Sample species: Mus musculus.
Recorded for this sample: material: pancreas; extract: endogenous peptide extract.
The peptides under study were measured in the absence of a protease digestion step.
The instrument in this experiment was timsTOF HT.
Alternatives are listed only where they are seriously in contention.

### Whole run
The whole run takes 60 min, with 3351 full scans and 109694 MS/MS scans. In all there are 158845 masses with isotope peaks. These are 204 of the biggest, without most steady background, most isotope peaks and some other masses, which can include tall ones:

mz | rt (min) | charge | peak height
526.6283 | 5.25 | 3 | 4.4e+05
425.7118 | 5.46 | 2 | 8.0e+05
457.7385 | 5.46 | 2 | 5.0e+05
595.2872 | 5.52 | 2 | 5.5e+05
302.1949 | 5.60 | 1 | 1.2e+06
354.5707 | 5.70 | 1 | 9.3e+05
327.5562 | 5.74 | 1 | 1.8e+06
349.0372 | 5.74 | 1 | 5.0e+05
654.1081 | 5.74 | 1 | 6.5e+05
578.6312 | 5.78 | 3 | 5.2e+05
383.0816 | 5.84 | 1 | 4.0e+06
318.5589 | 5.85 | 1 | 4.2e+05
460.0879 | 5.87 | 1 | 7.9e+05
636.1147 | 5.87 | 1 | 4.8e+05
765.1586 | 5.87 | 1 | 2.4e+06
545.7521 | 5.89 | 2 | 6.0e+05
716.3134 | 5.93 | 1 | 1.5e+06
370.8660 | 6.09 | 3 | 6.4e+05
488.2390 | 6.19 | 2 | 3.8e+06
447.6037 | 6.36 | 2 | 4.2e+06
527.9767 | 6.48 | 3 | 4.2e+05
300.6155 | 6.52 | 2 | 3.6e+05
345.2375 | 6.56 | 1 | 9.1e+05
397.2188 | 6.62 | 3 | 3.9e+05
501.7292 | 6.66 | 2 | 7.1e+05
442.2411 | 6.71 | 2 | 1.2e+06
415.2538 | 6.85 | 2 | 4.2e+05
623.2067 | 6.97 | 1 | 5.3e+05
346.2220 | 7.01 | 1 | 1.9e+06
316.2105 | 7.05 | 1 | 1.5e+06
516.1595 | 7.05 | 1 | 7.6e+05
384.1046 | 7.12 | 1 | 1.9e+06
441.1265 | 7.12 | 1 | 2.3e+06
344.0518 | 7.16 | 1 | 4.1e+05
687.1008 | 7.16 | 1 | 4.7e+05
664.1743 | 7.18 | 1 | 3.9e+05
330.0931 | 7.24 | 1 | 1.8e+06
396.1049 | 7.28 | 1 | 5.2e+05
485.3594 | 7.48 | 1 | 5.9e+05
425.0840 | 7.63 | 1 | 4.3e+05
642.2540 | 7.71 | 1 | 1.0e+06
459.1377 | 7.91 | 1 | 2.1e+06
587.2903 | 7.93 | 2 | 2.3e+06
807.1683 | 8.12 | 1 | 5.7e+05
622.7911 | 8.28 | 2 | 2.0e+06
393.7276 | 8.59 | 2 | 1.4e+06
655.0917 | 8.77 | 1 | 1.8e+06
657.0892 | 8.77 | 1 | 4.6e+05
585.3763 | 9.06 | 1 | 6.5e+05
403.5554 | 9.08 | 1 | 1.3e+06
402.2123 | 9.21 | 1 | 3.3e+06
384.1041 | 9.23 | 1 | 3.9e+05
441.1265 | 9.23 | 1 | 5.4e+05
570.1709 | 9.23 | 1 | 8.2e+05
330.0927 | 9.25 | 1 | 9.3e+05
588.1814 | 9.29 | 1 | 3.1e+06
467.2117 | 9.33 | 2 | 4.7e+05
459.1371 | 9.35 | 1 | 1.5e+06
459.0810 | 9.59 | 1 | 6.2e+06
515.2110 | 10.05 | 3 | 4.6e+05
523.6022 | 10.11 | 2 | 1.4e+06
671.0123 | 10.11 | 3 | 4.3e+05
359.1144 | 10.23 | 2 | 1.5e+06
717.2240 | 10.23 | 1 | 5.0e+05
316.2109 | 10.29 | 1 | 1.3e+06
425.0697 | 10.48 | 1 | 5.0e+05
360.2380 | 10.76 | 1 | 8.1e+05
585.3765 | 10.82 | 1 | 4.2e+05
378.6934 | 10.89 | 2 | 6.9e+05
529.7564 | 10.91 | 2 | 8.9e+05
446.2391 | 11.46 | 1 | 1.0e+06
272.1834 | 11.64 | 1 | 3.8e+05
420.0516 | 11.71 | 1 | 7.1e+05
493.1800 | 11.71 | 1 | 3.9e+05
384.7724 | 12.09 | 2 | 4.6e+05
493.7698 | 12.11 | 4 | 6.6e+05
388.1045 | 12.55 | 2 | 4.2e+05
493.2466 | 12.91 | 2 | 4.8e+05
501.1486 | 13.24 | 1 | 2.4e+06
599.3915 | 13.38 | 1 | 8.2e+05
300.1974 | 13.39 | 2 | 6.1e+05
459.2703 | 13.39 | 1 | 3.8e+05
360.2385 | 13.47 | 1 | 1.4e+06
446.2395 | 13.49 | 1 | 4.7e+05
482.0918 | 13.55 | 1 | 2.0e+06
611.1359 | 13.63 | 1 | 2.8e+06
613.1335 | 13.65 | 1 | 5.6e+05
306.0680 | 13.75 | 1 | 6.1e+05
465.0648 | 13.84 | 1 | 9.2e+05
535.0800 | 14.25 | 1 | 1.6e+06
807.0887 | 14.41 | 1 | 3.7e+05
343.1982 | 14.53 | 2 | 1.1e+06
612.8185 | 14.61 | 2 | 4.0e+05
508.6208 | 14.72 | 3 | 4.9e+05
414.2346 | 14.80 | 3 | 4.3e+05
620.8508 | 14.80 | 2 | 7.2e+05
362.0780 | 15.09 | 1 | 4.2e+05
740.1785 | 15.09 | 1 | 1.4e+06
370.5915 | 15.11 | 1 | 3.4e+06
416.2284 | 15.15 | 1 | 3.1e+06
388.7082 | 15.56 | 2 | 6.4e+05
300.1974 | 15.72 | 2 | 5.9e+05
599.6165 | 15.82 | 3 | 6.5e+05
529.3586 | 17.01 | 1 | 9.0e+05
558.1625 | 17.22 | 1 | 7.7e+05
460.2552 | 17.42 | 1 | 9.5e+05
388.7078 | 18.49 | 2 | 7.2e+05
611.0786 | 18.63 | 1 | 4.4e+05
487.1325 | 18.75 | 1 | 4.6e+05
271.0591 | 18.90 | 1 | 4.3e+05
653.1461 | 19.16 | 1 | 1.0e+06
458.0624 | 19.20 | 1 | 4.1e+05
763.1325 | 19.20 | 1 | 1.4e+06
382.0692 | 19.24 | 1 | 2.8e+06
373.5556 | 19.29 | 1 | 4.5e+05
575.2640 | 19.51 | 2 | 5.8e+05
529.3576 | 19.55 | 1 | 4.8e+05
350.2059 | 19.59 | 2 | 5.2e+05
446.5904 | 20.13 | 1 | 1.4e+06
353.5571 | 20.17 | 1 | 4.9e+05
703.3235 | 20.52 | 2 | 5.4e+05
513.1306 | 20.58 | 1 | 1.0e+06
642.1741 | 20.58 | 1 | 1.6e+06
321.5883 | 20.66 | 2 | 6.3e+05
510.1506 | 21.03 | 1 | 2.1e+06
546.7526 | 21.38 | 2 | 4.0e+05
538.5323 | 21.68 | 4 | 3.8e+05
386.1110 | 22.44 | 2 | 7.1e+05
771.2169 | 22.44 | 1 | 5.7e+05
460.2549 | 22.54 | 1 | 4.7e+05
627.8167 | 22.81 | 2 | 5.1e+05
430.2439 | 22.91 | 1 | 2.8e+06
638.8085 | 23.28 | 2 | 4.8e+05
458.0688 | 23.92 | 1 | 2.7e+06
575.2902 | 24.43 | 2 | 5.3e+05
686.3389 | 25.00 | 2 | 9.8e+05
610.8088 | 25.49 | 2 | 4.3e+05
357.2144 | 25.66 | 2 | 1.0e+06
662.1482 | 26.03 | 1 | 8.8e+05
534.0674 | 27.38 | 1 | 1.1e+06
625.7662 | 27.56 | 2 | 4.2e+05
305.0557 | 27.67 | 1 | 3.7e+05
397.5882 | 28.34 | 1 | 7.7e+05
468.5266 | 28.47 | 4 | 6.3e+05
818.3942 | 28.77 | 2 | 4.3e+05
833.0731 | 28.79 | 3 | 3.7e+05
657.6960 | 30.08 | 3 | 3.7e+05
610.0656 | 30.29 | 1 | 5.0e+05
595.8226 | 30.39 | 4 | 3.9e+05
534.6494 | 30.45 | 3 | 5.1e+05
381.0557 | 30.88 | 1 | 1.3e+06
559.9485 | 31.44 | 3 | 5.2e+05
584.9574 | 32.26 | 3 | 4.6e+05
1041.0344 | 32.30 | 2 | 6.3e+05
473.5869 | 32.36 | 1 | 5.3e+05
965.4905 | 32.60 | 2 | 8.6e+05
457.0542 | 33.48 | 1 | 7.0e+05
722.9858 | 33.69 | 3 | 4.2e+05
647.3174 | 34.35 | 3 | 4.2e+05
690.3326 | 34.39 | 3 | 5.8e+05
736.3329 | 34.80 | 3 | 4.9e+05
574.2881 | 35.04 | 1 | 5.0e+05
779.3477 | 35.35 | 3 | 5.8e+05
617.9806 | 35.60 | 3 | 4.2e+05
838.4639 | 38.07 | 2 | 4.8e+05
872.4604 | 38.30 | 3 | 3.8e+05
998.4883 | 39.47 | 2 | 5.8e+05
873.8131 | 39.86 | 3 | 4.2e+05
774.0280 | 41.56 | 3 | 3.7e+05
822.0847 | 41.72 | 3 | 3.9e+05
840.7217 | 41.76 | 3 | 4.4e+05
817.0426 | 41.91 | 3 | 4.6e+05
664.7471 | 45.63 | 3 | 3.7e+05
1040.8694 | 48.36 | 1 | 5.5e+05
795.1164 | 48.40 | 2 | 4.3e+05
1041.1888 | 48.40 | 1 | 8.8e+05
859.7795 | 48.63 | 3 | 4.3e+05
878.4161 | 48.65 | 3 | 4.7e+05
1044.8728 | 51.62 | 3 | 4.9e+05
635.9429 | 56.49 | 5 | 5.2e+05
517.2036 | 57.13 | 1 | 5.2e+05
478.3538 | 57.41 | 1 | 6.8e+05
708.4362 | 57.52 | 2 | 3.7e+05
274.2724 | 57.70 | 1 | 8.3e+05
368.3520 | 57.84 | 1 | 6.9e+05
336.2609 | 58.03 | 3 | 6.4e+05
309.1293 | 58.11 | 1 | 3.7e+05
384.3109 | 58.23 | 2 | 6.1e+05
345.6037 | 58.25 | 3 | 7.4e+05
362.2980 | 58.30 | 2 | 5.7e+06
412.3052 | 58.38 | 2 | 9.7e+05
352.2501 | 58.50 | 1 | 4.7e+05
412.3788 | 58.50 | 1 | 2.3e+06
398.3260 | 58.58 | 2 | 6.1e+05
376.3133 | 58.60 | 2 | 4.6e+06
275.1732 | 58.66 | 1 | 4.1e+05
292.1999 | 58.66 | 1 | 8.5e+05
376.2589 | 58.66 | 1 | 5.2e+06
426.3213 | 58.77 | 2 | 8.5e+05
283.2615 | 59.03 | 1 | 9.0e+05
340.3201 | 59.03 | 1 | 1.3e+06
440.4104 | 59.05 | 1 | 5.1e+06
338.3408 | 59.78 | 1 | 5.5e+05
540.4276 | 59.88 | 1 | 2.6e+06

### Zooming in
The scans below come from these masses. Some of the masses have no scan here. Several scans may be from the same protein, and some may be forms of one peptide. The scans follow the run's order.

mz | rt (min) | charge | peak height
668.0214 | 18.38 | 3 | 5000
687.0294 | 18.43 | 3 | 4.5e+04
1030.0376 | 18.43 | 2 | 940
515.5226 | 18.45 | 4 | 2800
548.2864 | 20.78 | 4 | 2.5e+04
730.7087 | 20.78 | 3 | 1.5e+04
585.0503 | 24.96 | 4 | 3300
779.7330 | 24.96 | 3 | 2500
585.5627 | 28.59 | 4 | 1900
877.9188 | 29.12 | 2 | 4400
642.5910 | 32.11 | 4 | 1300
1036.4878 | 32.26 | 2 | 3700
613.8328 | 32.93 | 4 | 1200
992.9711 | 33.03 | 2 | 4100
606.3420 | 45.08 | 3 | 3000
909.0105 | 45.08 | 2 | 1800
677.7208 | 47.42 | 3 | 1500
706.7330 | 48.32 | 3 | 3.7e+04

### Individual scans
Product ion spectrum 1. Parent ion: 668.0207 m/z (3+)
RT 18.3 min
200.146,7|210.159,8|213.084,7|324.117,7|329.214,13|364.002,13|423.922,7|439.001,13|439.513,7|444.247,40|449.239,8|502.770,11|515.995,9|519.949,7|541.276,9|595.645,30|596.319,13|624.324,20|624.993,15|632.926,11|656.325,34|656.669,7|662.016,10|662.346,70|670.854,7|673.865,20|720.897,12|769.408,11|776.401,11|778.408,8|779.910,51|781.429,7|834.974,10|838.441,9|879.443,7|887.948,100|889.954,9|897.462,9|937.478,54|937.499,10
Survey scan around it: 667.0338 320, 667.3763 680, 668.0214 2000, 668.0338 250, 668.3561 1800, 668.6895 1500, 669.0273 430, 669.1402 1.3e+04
Assigned peaks:
502.770 → y9++
673.865 → y12++
779.910 → y14++
887.948 → y16++
937.478 → y17++
329.214 → b3
444.247 → b4
656.325 → b6
769.408 → b7
897.462 → b8
449.239 → b8++
720.897 → b13++
778.408 → b14++
210.159 → b2-H2O
879.443 → b8-H2O
541.276 → b10-H2O++
662.016 → p-H2O+++
662.346 → p-NH3+++
Ranking:
* KVTDPDIQTTKGRDLDSL (confidence 99%)
Source protein: Serpin I2 (Serpini2, Q9JK88)

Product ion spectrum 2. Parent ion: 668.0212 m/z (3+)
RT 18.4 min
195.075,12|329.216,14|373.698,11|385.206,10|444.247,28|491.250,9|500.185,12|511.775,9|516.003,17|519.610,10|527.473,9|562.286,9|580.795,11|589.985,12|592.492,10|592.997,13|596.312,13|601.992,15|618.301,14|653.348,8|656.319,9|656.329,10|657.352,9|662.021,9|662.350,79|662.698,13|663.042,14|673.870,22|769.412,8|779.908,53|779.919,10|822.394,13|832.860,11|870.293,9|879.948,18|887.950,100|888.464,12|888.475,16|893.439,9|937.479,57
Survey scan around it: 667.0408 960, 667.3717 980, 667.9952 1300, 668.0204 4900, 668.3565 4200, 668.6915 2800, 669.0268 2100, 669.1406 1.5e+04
Same precursor as scan 1 and at about the same time. Recurring here: that scan's b3, b4, b6, b7, y12++, y14++, y16++ and y17++.
Assigned peaks:
673.870 → y12++
779.908 → y14++
887.950 → y16++
937.479 → y17++
329.216 → b3
444.247 → b4
656.329 → b6
769.412 → b7
385.206 → b7++
491.250 → b9-NH3++
662.021 → p-H2O+++
662.350 → p-NH3+++
Ranking:
* KVTDPDIQTTKGRDLDSL (confidence 90%)
Source protein: Serpin I2 (Serpini2, Q9JK88)

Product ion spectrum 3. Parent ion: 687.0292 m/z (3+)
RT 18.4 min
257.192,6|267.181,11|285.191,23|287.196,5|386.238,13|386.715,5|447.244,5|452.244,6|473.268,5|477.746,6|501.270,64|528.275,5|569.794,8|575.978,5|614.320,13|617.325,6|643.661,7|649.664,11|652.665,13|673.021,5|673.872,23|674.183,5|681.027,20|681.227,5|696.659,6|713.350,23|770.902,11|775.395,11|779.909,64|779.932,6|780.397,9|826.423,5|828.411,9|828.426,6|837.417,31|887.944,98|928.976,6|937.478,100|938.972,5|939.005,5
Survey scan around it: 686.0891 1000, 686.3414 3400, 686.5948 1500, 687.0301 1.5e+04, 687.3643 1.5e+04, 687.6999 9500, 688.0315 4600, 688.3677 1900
Relative to scan 2, the neutral mass is about 57.02 Da heavier. Recurring here: scan 2's y12++, y14++, y16++ and y17++. Moved by the same mass: scan 2's b3 to 386.238 (b4 here), b4 to 501.270 (b5 here), b6 to 713.350 (b7 here), b7 to 826.423 (b8 here).
Assigned peaks:
447.244 → y4
775.395 → y7
452.244 → y8++
617.325 → y11++
673.872 → y12++
779.909 → y14++
837.417 → y15++
887.944 → y16++
937.478 → y17++
285.191 → b3
386.238 → b4
501.270 → b5
713.350 → b7
826.423 → b8
477.746 → b9++
528.275 → b10++
770.902 → y14-H2O++
828.411 → y15-H2O++
928.976 → y17-NH3++
267.181 → b3-H2O
569.794 → b11-H2O++
473.268 → a5
681.027 → p-H2O+++
Ranking:
* GKVTDPDIQTTKGRDLDSL (confidence 99%)
Source protein: Serpin I2 (Serpini2, Q9JK88)

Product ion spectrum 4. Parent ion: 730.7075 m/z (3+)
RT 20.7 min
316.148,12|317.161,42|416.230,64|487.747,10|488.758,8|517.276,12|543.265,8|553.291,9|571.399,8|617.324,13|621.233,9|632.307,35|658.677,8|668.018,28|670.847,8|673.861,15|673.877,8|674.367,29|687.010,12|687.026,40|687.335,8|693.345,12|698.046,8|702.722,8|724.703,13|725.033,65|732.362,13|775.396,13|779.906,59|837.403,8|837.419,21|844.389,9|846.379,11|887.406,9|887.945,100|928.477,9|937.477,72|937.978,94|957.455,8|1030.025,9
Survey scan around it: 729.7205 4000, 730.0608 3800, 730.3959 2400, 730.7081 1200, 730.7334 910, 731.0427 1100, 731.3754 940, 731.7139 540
Against scan 3, this peptide measures about 131.03 Da heavier. Shared peaks include scan 3's y7, y11++, y12++, y14++, y15++, y16++ and y17++. Shifted by that mass: scan 3's b3 to 416.230 (b4 here), b4 to 517.276 (b5 here), b5 to 632.307 (b6 here), b7 to 844.389 (b8 here), b8 to 957.455 (b9 here).
Assigned peaks:
775.396 → y7
553.291 → y10++
617.324 → y11++
673.861 → y12++
779.906 → y14++
837.419 → y15++
887.945 → y16++
937.477 → y17++
668.018 → y18+++
687.026 → y19+++
317.161 → b3
416.230 → b4
517.276 → b5
632.307 → b6
844.389 → b8
957.455 → b9
543.265 → b10++
1030.025 → b19++
316.148 → y3-H2O
928.477 → y17-H2O++
724.703 → p-H2O+++
725.033 → p-NH3+++
937.978 → y17++ 13C
Ranking:
* MGKVTDPDIQTTKGRDLDSL (confidence 90%)
Source protein: Serpin I2 (Serpini2, Q9JK88)

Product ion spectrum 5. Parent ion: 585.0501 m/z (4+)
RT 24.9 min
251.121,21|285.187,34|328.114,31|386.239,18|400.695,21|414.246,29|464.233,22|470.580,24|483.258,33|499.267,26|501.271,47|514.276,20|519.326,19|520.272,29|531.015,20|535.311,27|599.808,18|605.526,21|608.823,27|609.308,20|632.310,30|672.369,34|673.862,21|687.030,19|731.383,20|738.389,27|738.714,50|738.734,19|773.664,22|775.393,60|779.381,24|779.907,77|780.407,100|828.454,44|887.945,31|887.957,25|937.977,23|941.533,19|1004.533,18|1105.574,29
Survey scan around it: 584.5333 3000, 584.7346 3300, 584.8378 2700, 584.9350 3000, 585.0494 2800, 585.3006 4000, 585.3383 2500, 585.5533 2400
Against scan 4, the neutral mass is about 147.07 Da heavier. Shared peaks include that scan's y7, y12++, y14++, y16++ and y19+++. Moved by the same mass: that scan's b3 to 464.233 (b4 here), b6 to 779.381 (b7 here).
Assigned peaks:
775.393 → y7
1004.533 → y9
1105.574 → y10
673.862 → y12++
731.383 → y13++
779.907 → y14++
520.272 → y14+++
887.945 → y16++
687.030 → y19+++
464.233 → b4
779.381 → b7
608.823 → y11-NH3++
251.121 → a2
328.114 → DPD internal
386.239 → GKVT internal
780.407 → y14++ 13C
Ranking:
* FMGKVTDPDIQTTKGRDLDSL (confidence 90%)
Source protein: Serpin I2 (Serpini2, Q9JK88)

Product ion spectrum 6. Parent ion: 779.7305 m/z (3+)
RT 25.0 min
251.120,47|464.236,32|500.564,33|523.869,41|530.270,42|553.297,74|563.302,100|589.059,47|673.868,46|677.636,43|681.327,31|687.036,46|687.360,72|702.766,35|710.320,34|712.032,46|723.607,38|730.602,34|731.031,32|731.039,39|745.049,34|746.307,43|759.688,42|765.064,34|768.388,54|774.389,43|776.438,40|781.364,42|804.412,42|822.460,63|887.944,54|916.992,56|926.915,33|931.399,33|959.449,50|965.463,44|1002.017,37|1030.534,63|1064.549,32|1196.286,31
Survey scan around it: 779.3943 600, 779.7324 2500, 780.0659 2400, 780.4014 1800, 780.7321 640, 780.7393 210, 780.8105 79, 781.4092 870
The same neutral mass as scan 5, in a different charge state and at about the same time. Shared peaks include that scan's b4, y12++ and y16++.
Assigned peaks:
553.297 → y10++
673.868 → y12++
887.944 → y16++
464.236 → b4
563.302 → b5
251.120 → a2
Ranking:
* FMGKVTDPDIQTTKGRDLDSL (confidence 60%)
* something else (confidence 40%)
Source protein: Serpin I2 (Serpini2, Q9JK88), if the peptide is right

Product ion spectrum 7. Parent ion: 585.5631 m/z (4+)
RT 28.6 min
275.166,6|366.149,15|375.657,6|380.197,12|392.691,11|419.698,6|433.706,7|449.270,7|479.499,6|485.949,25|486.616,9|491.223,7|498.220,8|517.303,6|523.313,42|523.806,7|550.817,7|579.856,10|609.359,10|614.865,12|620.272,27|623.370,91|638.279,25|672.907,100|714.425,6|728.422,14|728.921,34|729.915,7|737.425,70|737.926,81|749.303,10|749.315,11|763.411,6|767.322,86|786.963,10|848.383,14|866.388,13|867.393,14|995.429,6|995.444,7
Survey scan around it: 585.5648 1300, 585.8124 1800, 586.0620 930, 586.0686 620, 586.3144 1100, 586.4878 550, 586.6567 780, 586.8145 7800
Assigned peaks:
517.303 → y4
523.313 → y8++
579.856 → y9++
623.370 → y10++
672.907 → y11++
737.425 → y12++
786.963 → y13++
380.197 → b3
638.279 → b5
767.322 → b6
866.388 → b7
433.706 → b7++
995.429 → b8
498.220 → b8++
614.865 → y10-NH3++
728.422 → y12-H2O++
728.921 → y12-NH3++
491.223 → b4-H2O
620.272 → b5-H2O
749.315 → b6-H2O
848.383 → b7-H2O
737.926 → y12++ 13C
867.393 → b7 13C
Ranking:
* ELHEEEVEVSLPRFKIEQK (confidence 99%)
Source protein: Serpin I2 (Serpini2, Q9JK88)

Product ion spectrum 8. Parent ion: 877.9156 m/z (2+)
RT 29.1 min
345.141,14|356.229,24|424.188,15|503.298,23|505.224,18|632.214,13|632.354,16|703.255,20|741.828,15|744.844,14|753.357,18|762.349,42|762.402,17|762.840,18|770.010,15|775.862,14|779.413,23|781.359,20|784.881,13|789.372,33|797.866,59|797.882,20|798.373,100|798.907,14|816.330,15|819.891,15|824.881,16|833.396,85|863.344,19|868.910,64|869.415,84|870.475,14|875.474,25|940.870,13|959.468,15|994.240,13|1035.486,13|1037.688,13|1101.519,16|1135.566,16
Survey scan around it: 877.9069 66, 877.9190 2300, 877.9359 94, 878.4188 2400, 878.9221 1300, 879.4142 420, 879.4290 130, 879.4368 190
Assigned peaks:
505.224 → y6
863.344 → y9
356.229 → b3
503.298 → b4
779.413 → b6
1135.566 → b9
762.349 → b13++
797.866 → b14++
833.396 → b15++
632.354 → b5-H2O
875.474 → b7-NH3
753.357 → b13-H2O++
789.372 → b14-NH3++
824.881 → b15-NH3++
868.910 → p-H2O++
869.415 → p-NH3++
345.141 → GSEA internal
424.188 → FFE internal
798.373 → b14++ 13C
Ranking:
* QKVFFEINEDGSEAAA (confidence 99%)
Source protein: Serpin I2 (Serpini2, Q9JK88)

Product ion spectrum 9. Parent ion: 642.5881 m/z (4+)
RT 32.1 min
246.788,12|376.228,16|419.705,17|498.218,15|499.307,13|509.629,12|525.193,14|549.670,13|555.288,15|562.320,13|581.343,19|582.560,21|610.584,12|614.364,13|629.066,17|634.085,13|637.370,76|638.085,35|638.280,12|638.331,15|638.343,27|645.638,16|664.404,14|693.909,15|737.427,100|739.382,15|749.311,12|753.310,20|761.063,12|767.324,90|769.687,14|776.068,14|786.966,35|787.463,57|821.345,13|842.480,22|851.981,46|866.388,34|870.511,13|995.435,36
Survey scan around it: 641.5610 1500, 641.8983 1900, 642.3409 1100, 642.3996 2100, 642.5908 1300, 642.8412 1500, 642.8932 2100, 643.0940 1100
Compared with scan 7, this peptide measures about 228.10 Da heavier. Shared peaks include scan 7's b5, b6, b7, b8 and b8++. Shifted by that mass, divided by the ion's charge: that scan's y8++ to 637.370 (y10++ here), y9++ to 693.909 (y11++ here), y10++ to 737.427 (y12++ here), y11++ to 786.966 (y13++ here).
Assigned peaks:
637.370 → y10++
693.909 → y11++
737.427 → y12++
786.966 → y13++
638.280 → b5
767.324 → b6
866.388 → b7
995.435 → b8
498.218 → b8++
842.480 → y14-H2O++
749.311 → b6-H2O
638.085 → p-H2O++++
638.331 → p-NH3++++
525.193 → HEEE internal
787.463 → y13++ 13C
Ranking:
* ELHEEEVEVSLPRFKIEQKLD (confidence 90%)
Source protein: Serpin I2 (Serpini2, Q9JK88)

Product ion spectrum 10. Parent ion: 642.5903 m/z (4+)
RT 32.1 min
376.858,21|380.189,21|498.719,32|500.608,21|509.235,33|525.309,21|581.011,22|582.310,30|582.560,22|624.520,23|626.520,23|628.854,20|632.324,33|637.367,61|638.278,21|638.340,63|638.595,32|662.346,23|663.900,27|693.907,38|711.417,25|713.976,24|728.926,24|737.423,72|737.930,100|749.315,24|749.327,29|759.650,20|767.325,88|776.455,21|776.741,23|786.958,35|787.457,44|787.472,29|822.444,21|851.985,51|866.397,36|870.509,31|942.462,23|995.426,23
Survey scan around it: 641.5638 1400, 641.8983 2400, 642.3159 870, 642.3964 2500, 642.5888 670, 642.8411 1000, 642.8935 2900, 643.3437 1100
The same precursor as scan 9 and at about the same time. Shared peaks include that scan's b5, b6, b8, y10++, y11++, y12++ and y13++.
Assigned peaks:
632.324 → y5
637.367 → y10++
693.907 → y11++
737.423 → y12++
786.958 → y13++
380.189 → b3
509.235 → b4
638.278 → b5
767.325 → b6
995.426 → b8
628.854 → y10-NH3++
749.315 → b6-H2O
737.930 → y12++ 13C
787.457 → y13++ 13C
Ranking:
* ELHEEEVEVSLPRFKIEQKLD (confidence 99%)
Source protein: Serpin I2 (Serpini2, Q9JK88)

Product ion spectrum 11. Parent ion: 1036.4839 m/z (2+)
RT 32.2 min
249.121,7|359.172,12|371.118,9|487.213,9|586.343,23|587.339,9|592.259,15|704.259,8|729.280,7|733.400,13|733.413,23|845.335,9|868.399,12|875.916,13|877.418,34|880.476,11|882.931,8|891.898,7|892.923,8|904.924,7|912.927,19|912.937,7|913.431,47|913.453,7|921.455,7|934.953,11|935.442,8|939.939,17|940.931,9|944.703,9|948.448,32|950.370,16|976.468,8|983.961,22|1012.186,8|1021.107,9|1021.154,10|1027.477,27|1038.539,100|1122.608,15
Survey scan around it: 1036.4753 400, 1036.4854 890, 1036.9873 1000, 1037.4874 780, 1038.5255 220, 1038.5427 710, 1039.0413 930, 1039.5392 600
Assigned peaks:
592.259 → y7
950.370 → y10
359.172 → b3
586.343 → b5
733.413 → b6
880.476 → b7
1122.608 → b9
877.418 → b15++
912.927 → b16++
948.448 → b17++
983.961 → b18++
868.399 → b15-H2O++
939.939 → b17-NH3++
1027.477 → p-H2O++
Ranking:
* VMQKVFFEINEDGSEAAAS (confidence 99%)
Source protein: Serpin I2 (Serpini2, Q9JK88)

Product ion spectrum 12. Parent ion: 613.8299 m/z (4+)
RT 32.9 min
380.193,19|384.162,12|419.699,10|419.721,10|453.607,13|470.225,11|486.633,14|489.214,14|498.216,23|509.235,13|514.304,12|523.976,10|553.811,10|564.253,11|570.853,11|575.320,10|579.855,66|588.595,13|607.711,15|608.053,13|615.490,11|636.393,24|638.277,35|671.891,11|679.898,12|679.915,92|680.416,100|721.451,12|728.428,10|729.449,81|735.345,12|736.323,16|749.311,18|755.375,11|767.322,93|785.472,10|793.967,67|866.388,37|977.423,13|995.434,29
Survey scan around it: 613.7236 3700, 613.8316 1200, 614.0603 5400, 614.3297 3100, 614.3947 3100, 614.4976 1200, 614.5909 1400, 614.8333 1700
Against scan 7, this peptide measures about 113.07 Da heavier. Recurring here: scan 7's b3, b5, b6, b7, b8 and b8++. Shifted by that mass, divided by the ion's charge: scan 7's y8++ to 579.855 (y9++ here), y9++ to 636.393 (y10++ here), y10++ to 679.915 (y11++ here), y11++ to 729.449 (y12++ here), y12++ to 793.967 (y13++ here).
Assigned peaks:
579.855 → y9++
636.393 → y10++
679.915 → y11++
453.607 → y11+++
729.449 → y12++
486.633 → y12+++
793.967 → y13++
380.193 → b3
509.235 → b4
638.277 → b5
767.322 → b6
384.162 → b6++
866.388 → b7
995.434 → b8
498.216 → b8++
570.853 → y9-H2O++
749.311 → b6-H2O
977.423 → b8-H2O
489.214 → b8-H2O++
680.416 → y11++ 13C
Ranking:
* ELHEEEVEVSLPRFKIEQKL (confidence 90%)
Source protein: Serpin I2 (Serpini2, Q9JK88)

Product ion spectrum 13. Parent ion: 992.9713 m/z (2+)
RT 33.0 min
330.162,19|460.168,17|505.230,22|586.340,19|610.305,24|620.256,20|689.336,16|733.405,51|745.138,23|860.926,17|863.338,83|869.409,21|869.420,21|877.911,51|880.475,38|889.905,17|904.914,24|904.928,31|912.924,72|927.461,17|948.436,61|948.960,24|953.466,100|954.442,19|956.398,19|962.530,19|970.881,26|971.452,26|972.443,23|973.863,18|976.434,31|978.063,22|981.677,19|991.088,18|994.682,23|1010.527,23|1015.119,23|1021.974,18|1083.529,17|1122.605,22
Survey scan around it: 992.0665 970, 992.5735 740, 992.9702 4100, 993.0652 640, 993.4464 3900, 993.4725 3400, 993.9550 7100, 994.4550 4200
Relative to scan 11, this peptide measures about 87.03 Da lighter. Shared peaks include that scan's b5, b6, b7, b9, b16++ and b17++. Moved by the same mass: that scan's y7 to 505.230 (y6 here), y10 to 863.338 (y9 here).
Assigned peaks:
505.230 → y6
620.256 → y7
863.338 → y9
976.434 → y10
877.911 → y16++
586.340 → b5
733.405 → b6
880.475 → b7
1122.605 → b9
912.924 → b16++
948.436 → b17++
869.409 → y16-NH3++
610.305 → b10-NH3++
Ranking:
* VMQKVFFEINEDGSEAAA (confidence 99%)
Source protein: Serpin I2 (Serpini2, Q9JK88)

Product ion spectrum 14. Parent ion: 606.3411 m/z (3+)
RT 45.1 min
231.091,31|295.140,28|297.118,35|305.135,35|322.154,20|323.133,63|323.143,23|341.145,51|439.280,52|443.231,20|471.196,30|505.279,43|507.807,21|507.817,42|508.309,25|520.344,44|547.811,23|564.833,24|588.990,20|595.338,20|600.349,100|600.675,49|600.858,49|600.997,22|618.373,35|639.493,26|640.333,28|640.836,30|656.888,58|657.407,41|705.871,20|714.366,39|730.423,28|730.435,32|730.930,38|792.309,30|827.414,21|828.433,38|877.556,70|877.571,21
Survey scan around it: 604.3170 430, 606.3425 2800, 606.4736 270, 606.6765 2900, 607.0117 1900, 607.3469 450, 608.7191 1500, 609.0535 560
Assigned peaks:
520.344 → y4
877.556 → y7
439.280 → y7++
507.807 → y8++
564.833 → y9++
600.349 → y10++
656.888 → y11++
730.423 → y12++
341.145 → b3-NH3
640.333 → b11-H2O++
714.366 → b12-NH3++
323.143 → ANH internal
505.279 → PFLF internal
508.309 → y8++ 13C
640.836 → b11-H2O++ 13C
730.930 → y12++ 13C
Ranking:
* QTQFLANHPFLFILK (confidence 99%)
Source protein: Serpin I2 (Serpini2, Q9JK88)

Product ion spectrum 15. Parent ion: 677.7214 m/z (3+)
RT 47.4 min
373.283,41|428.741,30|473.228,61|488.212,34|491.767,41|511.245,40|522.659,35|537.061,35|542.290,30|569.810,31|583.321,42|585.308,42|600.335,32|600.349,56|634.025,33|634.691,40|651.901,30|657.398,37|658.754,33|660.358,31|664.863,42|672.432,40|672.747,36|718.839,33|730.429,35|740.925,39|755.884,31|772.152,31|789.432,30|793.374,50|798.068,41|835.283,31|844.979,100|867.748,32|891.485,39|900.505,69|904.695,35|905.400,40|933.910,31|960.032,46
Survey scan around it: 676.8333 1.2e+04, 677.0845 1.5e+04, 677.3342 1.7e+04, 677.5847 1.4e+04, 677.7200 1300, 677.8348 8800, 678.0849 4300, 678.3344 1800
Assigned peaks:
373.283 → y3
600.349 → y10++
730.429 → y12++
844.979 → y14++
900.505 → y15-NH3++
Ranking:
* LTQTQFLANHPFLFILK (confidence 90%)
Source protein: Serpin I2 (Serpini2, Q9JK88)

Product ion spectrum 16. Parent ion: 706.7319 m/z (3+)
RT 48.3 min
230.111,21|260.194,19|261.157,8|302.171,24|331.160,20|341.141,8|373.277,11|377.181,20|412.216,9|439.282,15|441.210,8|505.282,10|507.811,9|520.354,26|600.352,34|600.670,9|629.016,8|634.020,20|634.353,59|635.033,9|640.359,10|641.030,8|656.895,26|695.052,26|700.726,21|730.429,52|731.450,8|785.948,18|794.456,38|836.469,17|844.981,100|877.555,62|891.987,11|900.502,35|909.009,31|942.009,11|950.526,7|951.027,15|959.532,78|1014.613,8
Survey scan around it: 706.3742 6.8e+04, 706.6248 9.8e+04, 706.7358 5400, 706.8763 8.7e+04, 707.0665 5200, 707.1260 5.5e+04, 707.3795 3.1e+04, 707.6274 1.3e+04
Against scan 15, this peptide measures about 87.03 Da heavier. The peaks in common include that scan's y3, y10++, y12++ and y14++.
Assigned peaks:
260.194 → y2
373.277 → y3
520.354 → y4
877.555 → y7
439.282 → y7++
1014.613 → y8
507.811 → y8++
600.352 → y10++
656.895 → y11++
730.429 → y12++
794.456 → y13++
844.981 → y14++
909.009 → y15++
959.532 → y16++
302.171 → b3
785.948 → y13-NH3++
836.469 → y14-NH3++
900.502 → y15-NH3++
950.526 → y16-H2O++
951.027 → y16-NH3++
412.216 → b4-H2O
700.726 → p-H2O+++
331.160 → TQT internal
377.181 → TQF internal
505.282 → PFLF internal
731.450 → PFLFIL internal
Ranking:
* SLTQTQFLANHPFLFILK (confidence 99%)
Source protein: Serpin I2 (Serpini2, Q9JK88)

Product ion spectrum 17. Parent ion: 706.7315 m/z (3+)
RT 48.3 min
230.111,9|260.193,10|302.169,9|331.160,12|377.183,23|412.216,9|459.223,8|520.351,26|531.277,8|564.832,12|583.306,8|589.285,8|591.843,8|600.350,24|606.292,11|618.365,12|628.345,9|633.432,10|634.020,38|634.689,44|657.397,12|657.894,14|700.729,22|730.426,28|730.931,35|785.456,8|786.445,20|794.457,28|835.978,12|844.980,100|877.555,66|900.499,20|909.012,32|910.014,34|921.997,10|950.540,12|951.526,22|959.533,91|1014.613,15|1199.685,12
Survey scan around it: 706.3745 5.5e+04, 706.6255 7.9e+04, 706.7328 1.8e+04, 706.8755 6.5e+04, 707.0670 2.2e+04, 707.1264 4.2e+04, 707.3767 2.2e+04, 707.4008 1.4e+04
The same precursor as scan 16 and at about the same time. Recurring here: scan 16's y7, y8, y10++, y12++, y13++, y14++, y15++ and y16++.
Assigned peaks:
260.193 → y2
520.351 → y4
633.432 → y5
877.555 → y7
1014.613 → y8
564.832 → y9++
1199.685 → y10
600.350 → y10++
730.426 → y12++
794.457 → y13++
844.980 → y14++
909.012 → y15++
959.533 → y16++
302.169 → b3
531.277 → b5
835.978 → y14-H2O++
900.499 → y15-NH3++
412.216 → b4-H2O
700.729 → p-H2O+++
331.160 → TQT internal
377.183 → TQF internal
459.223 → TQTQ internal
618.365 → PFLFI internal
730.931 → y12++ 13C
Ranking:
* SLTQTQFLANHPFLFILK (confidence 99%)
Source protein: Serpin I2 (Serpini2, Q9JK88)

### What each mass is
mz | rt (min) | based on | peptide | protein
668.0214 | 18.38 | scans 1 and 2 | KVTDPDIQTTKGRDLDSL | Serpini2
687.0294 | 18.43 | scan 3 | GKVTDPDIQTTKGRDLDSL | Serpini2
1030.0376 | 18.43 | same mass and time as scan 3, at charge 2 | GKVTDPDIQTTKGRDLDSL | Serpini2
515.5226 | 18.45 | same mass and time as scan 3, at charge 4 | GKVTDPDIQTTKGRDLDSL | Serpini2
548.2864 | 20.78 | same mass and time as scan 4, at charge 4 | MGKVTDPDIQTTKGRDLDSL | Serpini2
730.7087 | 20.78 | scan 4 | MGKVTDPDIQTTKGRDLDSL | Serpini2
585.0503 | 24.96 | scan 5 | FMGKVTDPDIQTTKGRDLDSL | Serpini2
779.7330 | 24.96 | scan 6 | FMGKVTDPDIQTTKGRDLDSL (uncertain) | Serpini2, if the peptide is right
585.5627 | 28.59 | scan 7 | ELHEEEVEVSLPRFKIEQK | Serpini2
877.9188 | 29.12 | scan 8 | QKVFFEINEDGSEAAA | Serpini2
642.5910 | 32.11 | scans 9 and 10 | ELHEEEVEVSLPRFKIEQKLD | Serpini2
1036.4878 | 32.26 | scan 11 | VMQKVFFEINEDGSEAAAS | Serpini2
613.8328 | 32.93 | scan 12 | ELHEEEVEVSLPRFKIEQKL | Serpini2
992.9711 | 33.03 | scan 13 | VMQKVFFEINEDGSEAAA | Serpini2
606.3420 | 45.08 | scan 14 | QTQFLANHPFLFILK | Serpini2
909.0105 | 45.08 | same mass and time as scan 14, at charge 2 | QTQFLANHPFLFILK | Serpini2
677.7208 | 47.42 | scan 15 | LTQTQFLANHPFLFILK | Serpini2
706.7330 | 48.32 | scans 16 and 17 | SLTQTQFLANHPFLFILK | Serpini2

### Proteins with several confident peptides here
- Scans 1, 2, 3, 4, 5, 7, 8, 9, 10, 11, 12, 13, 14, 15, 16 and 17: 13 peptides of Serpin I2 (Serpini2, Q9JK88). These scans cover residues 277-297, 331-349, 359-376 and 385-405 of its 405 residues. Scan 6 may belong here too.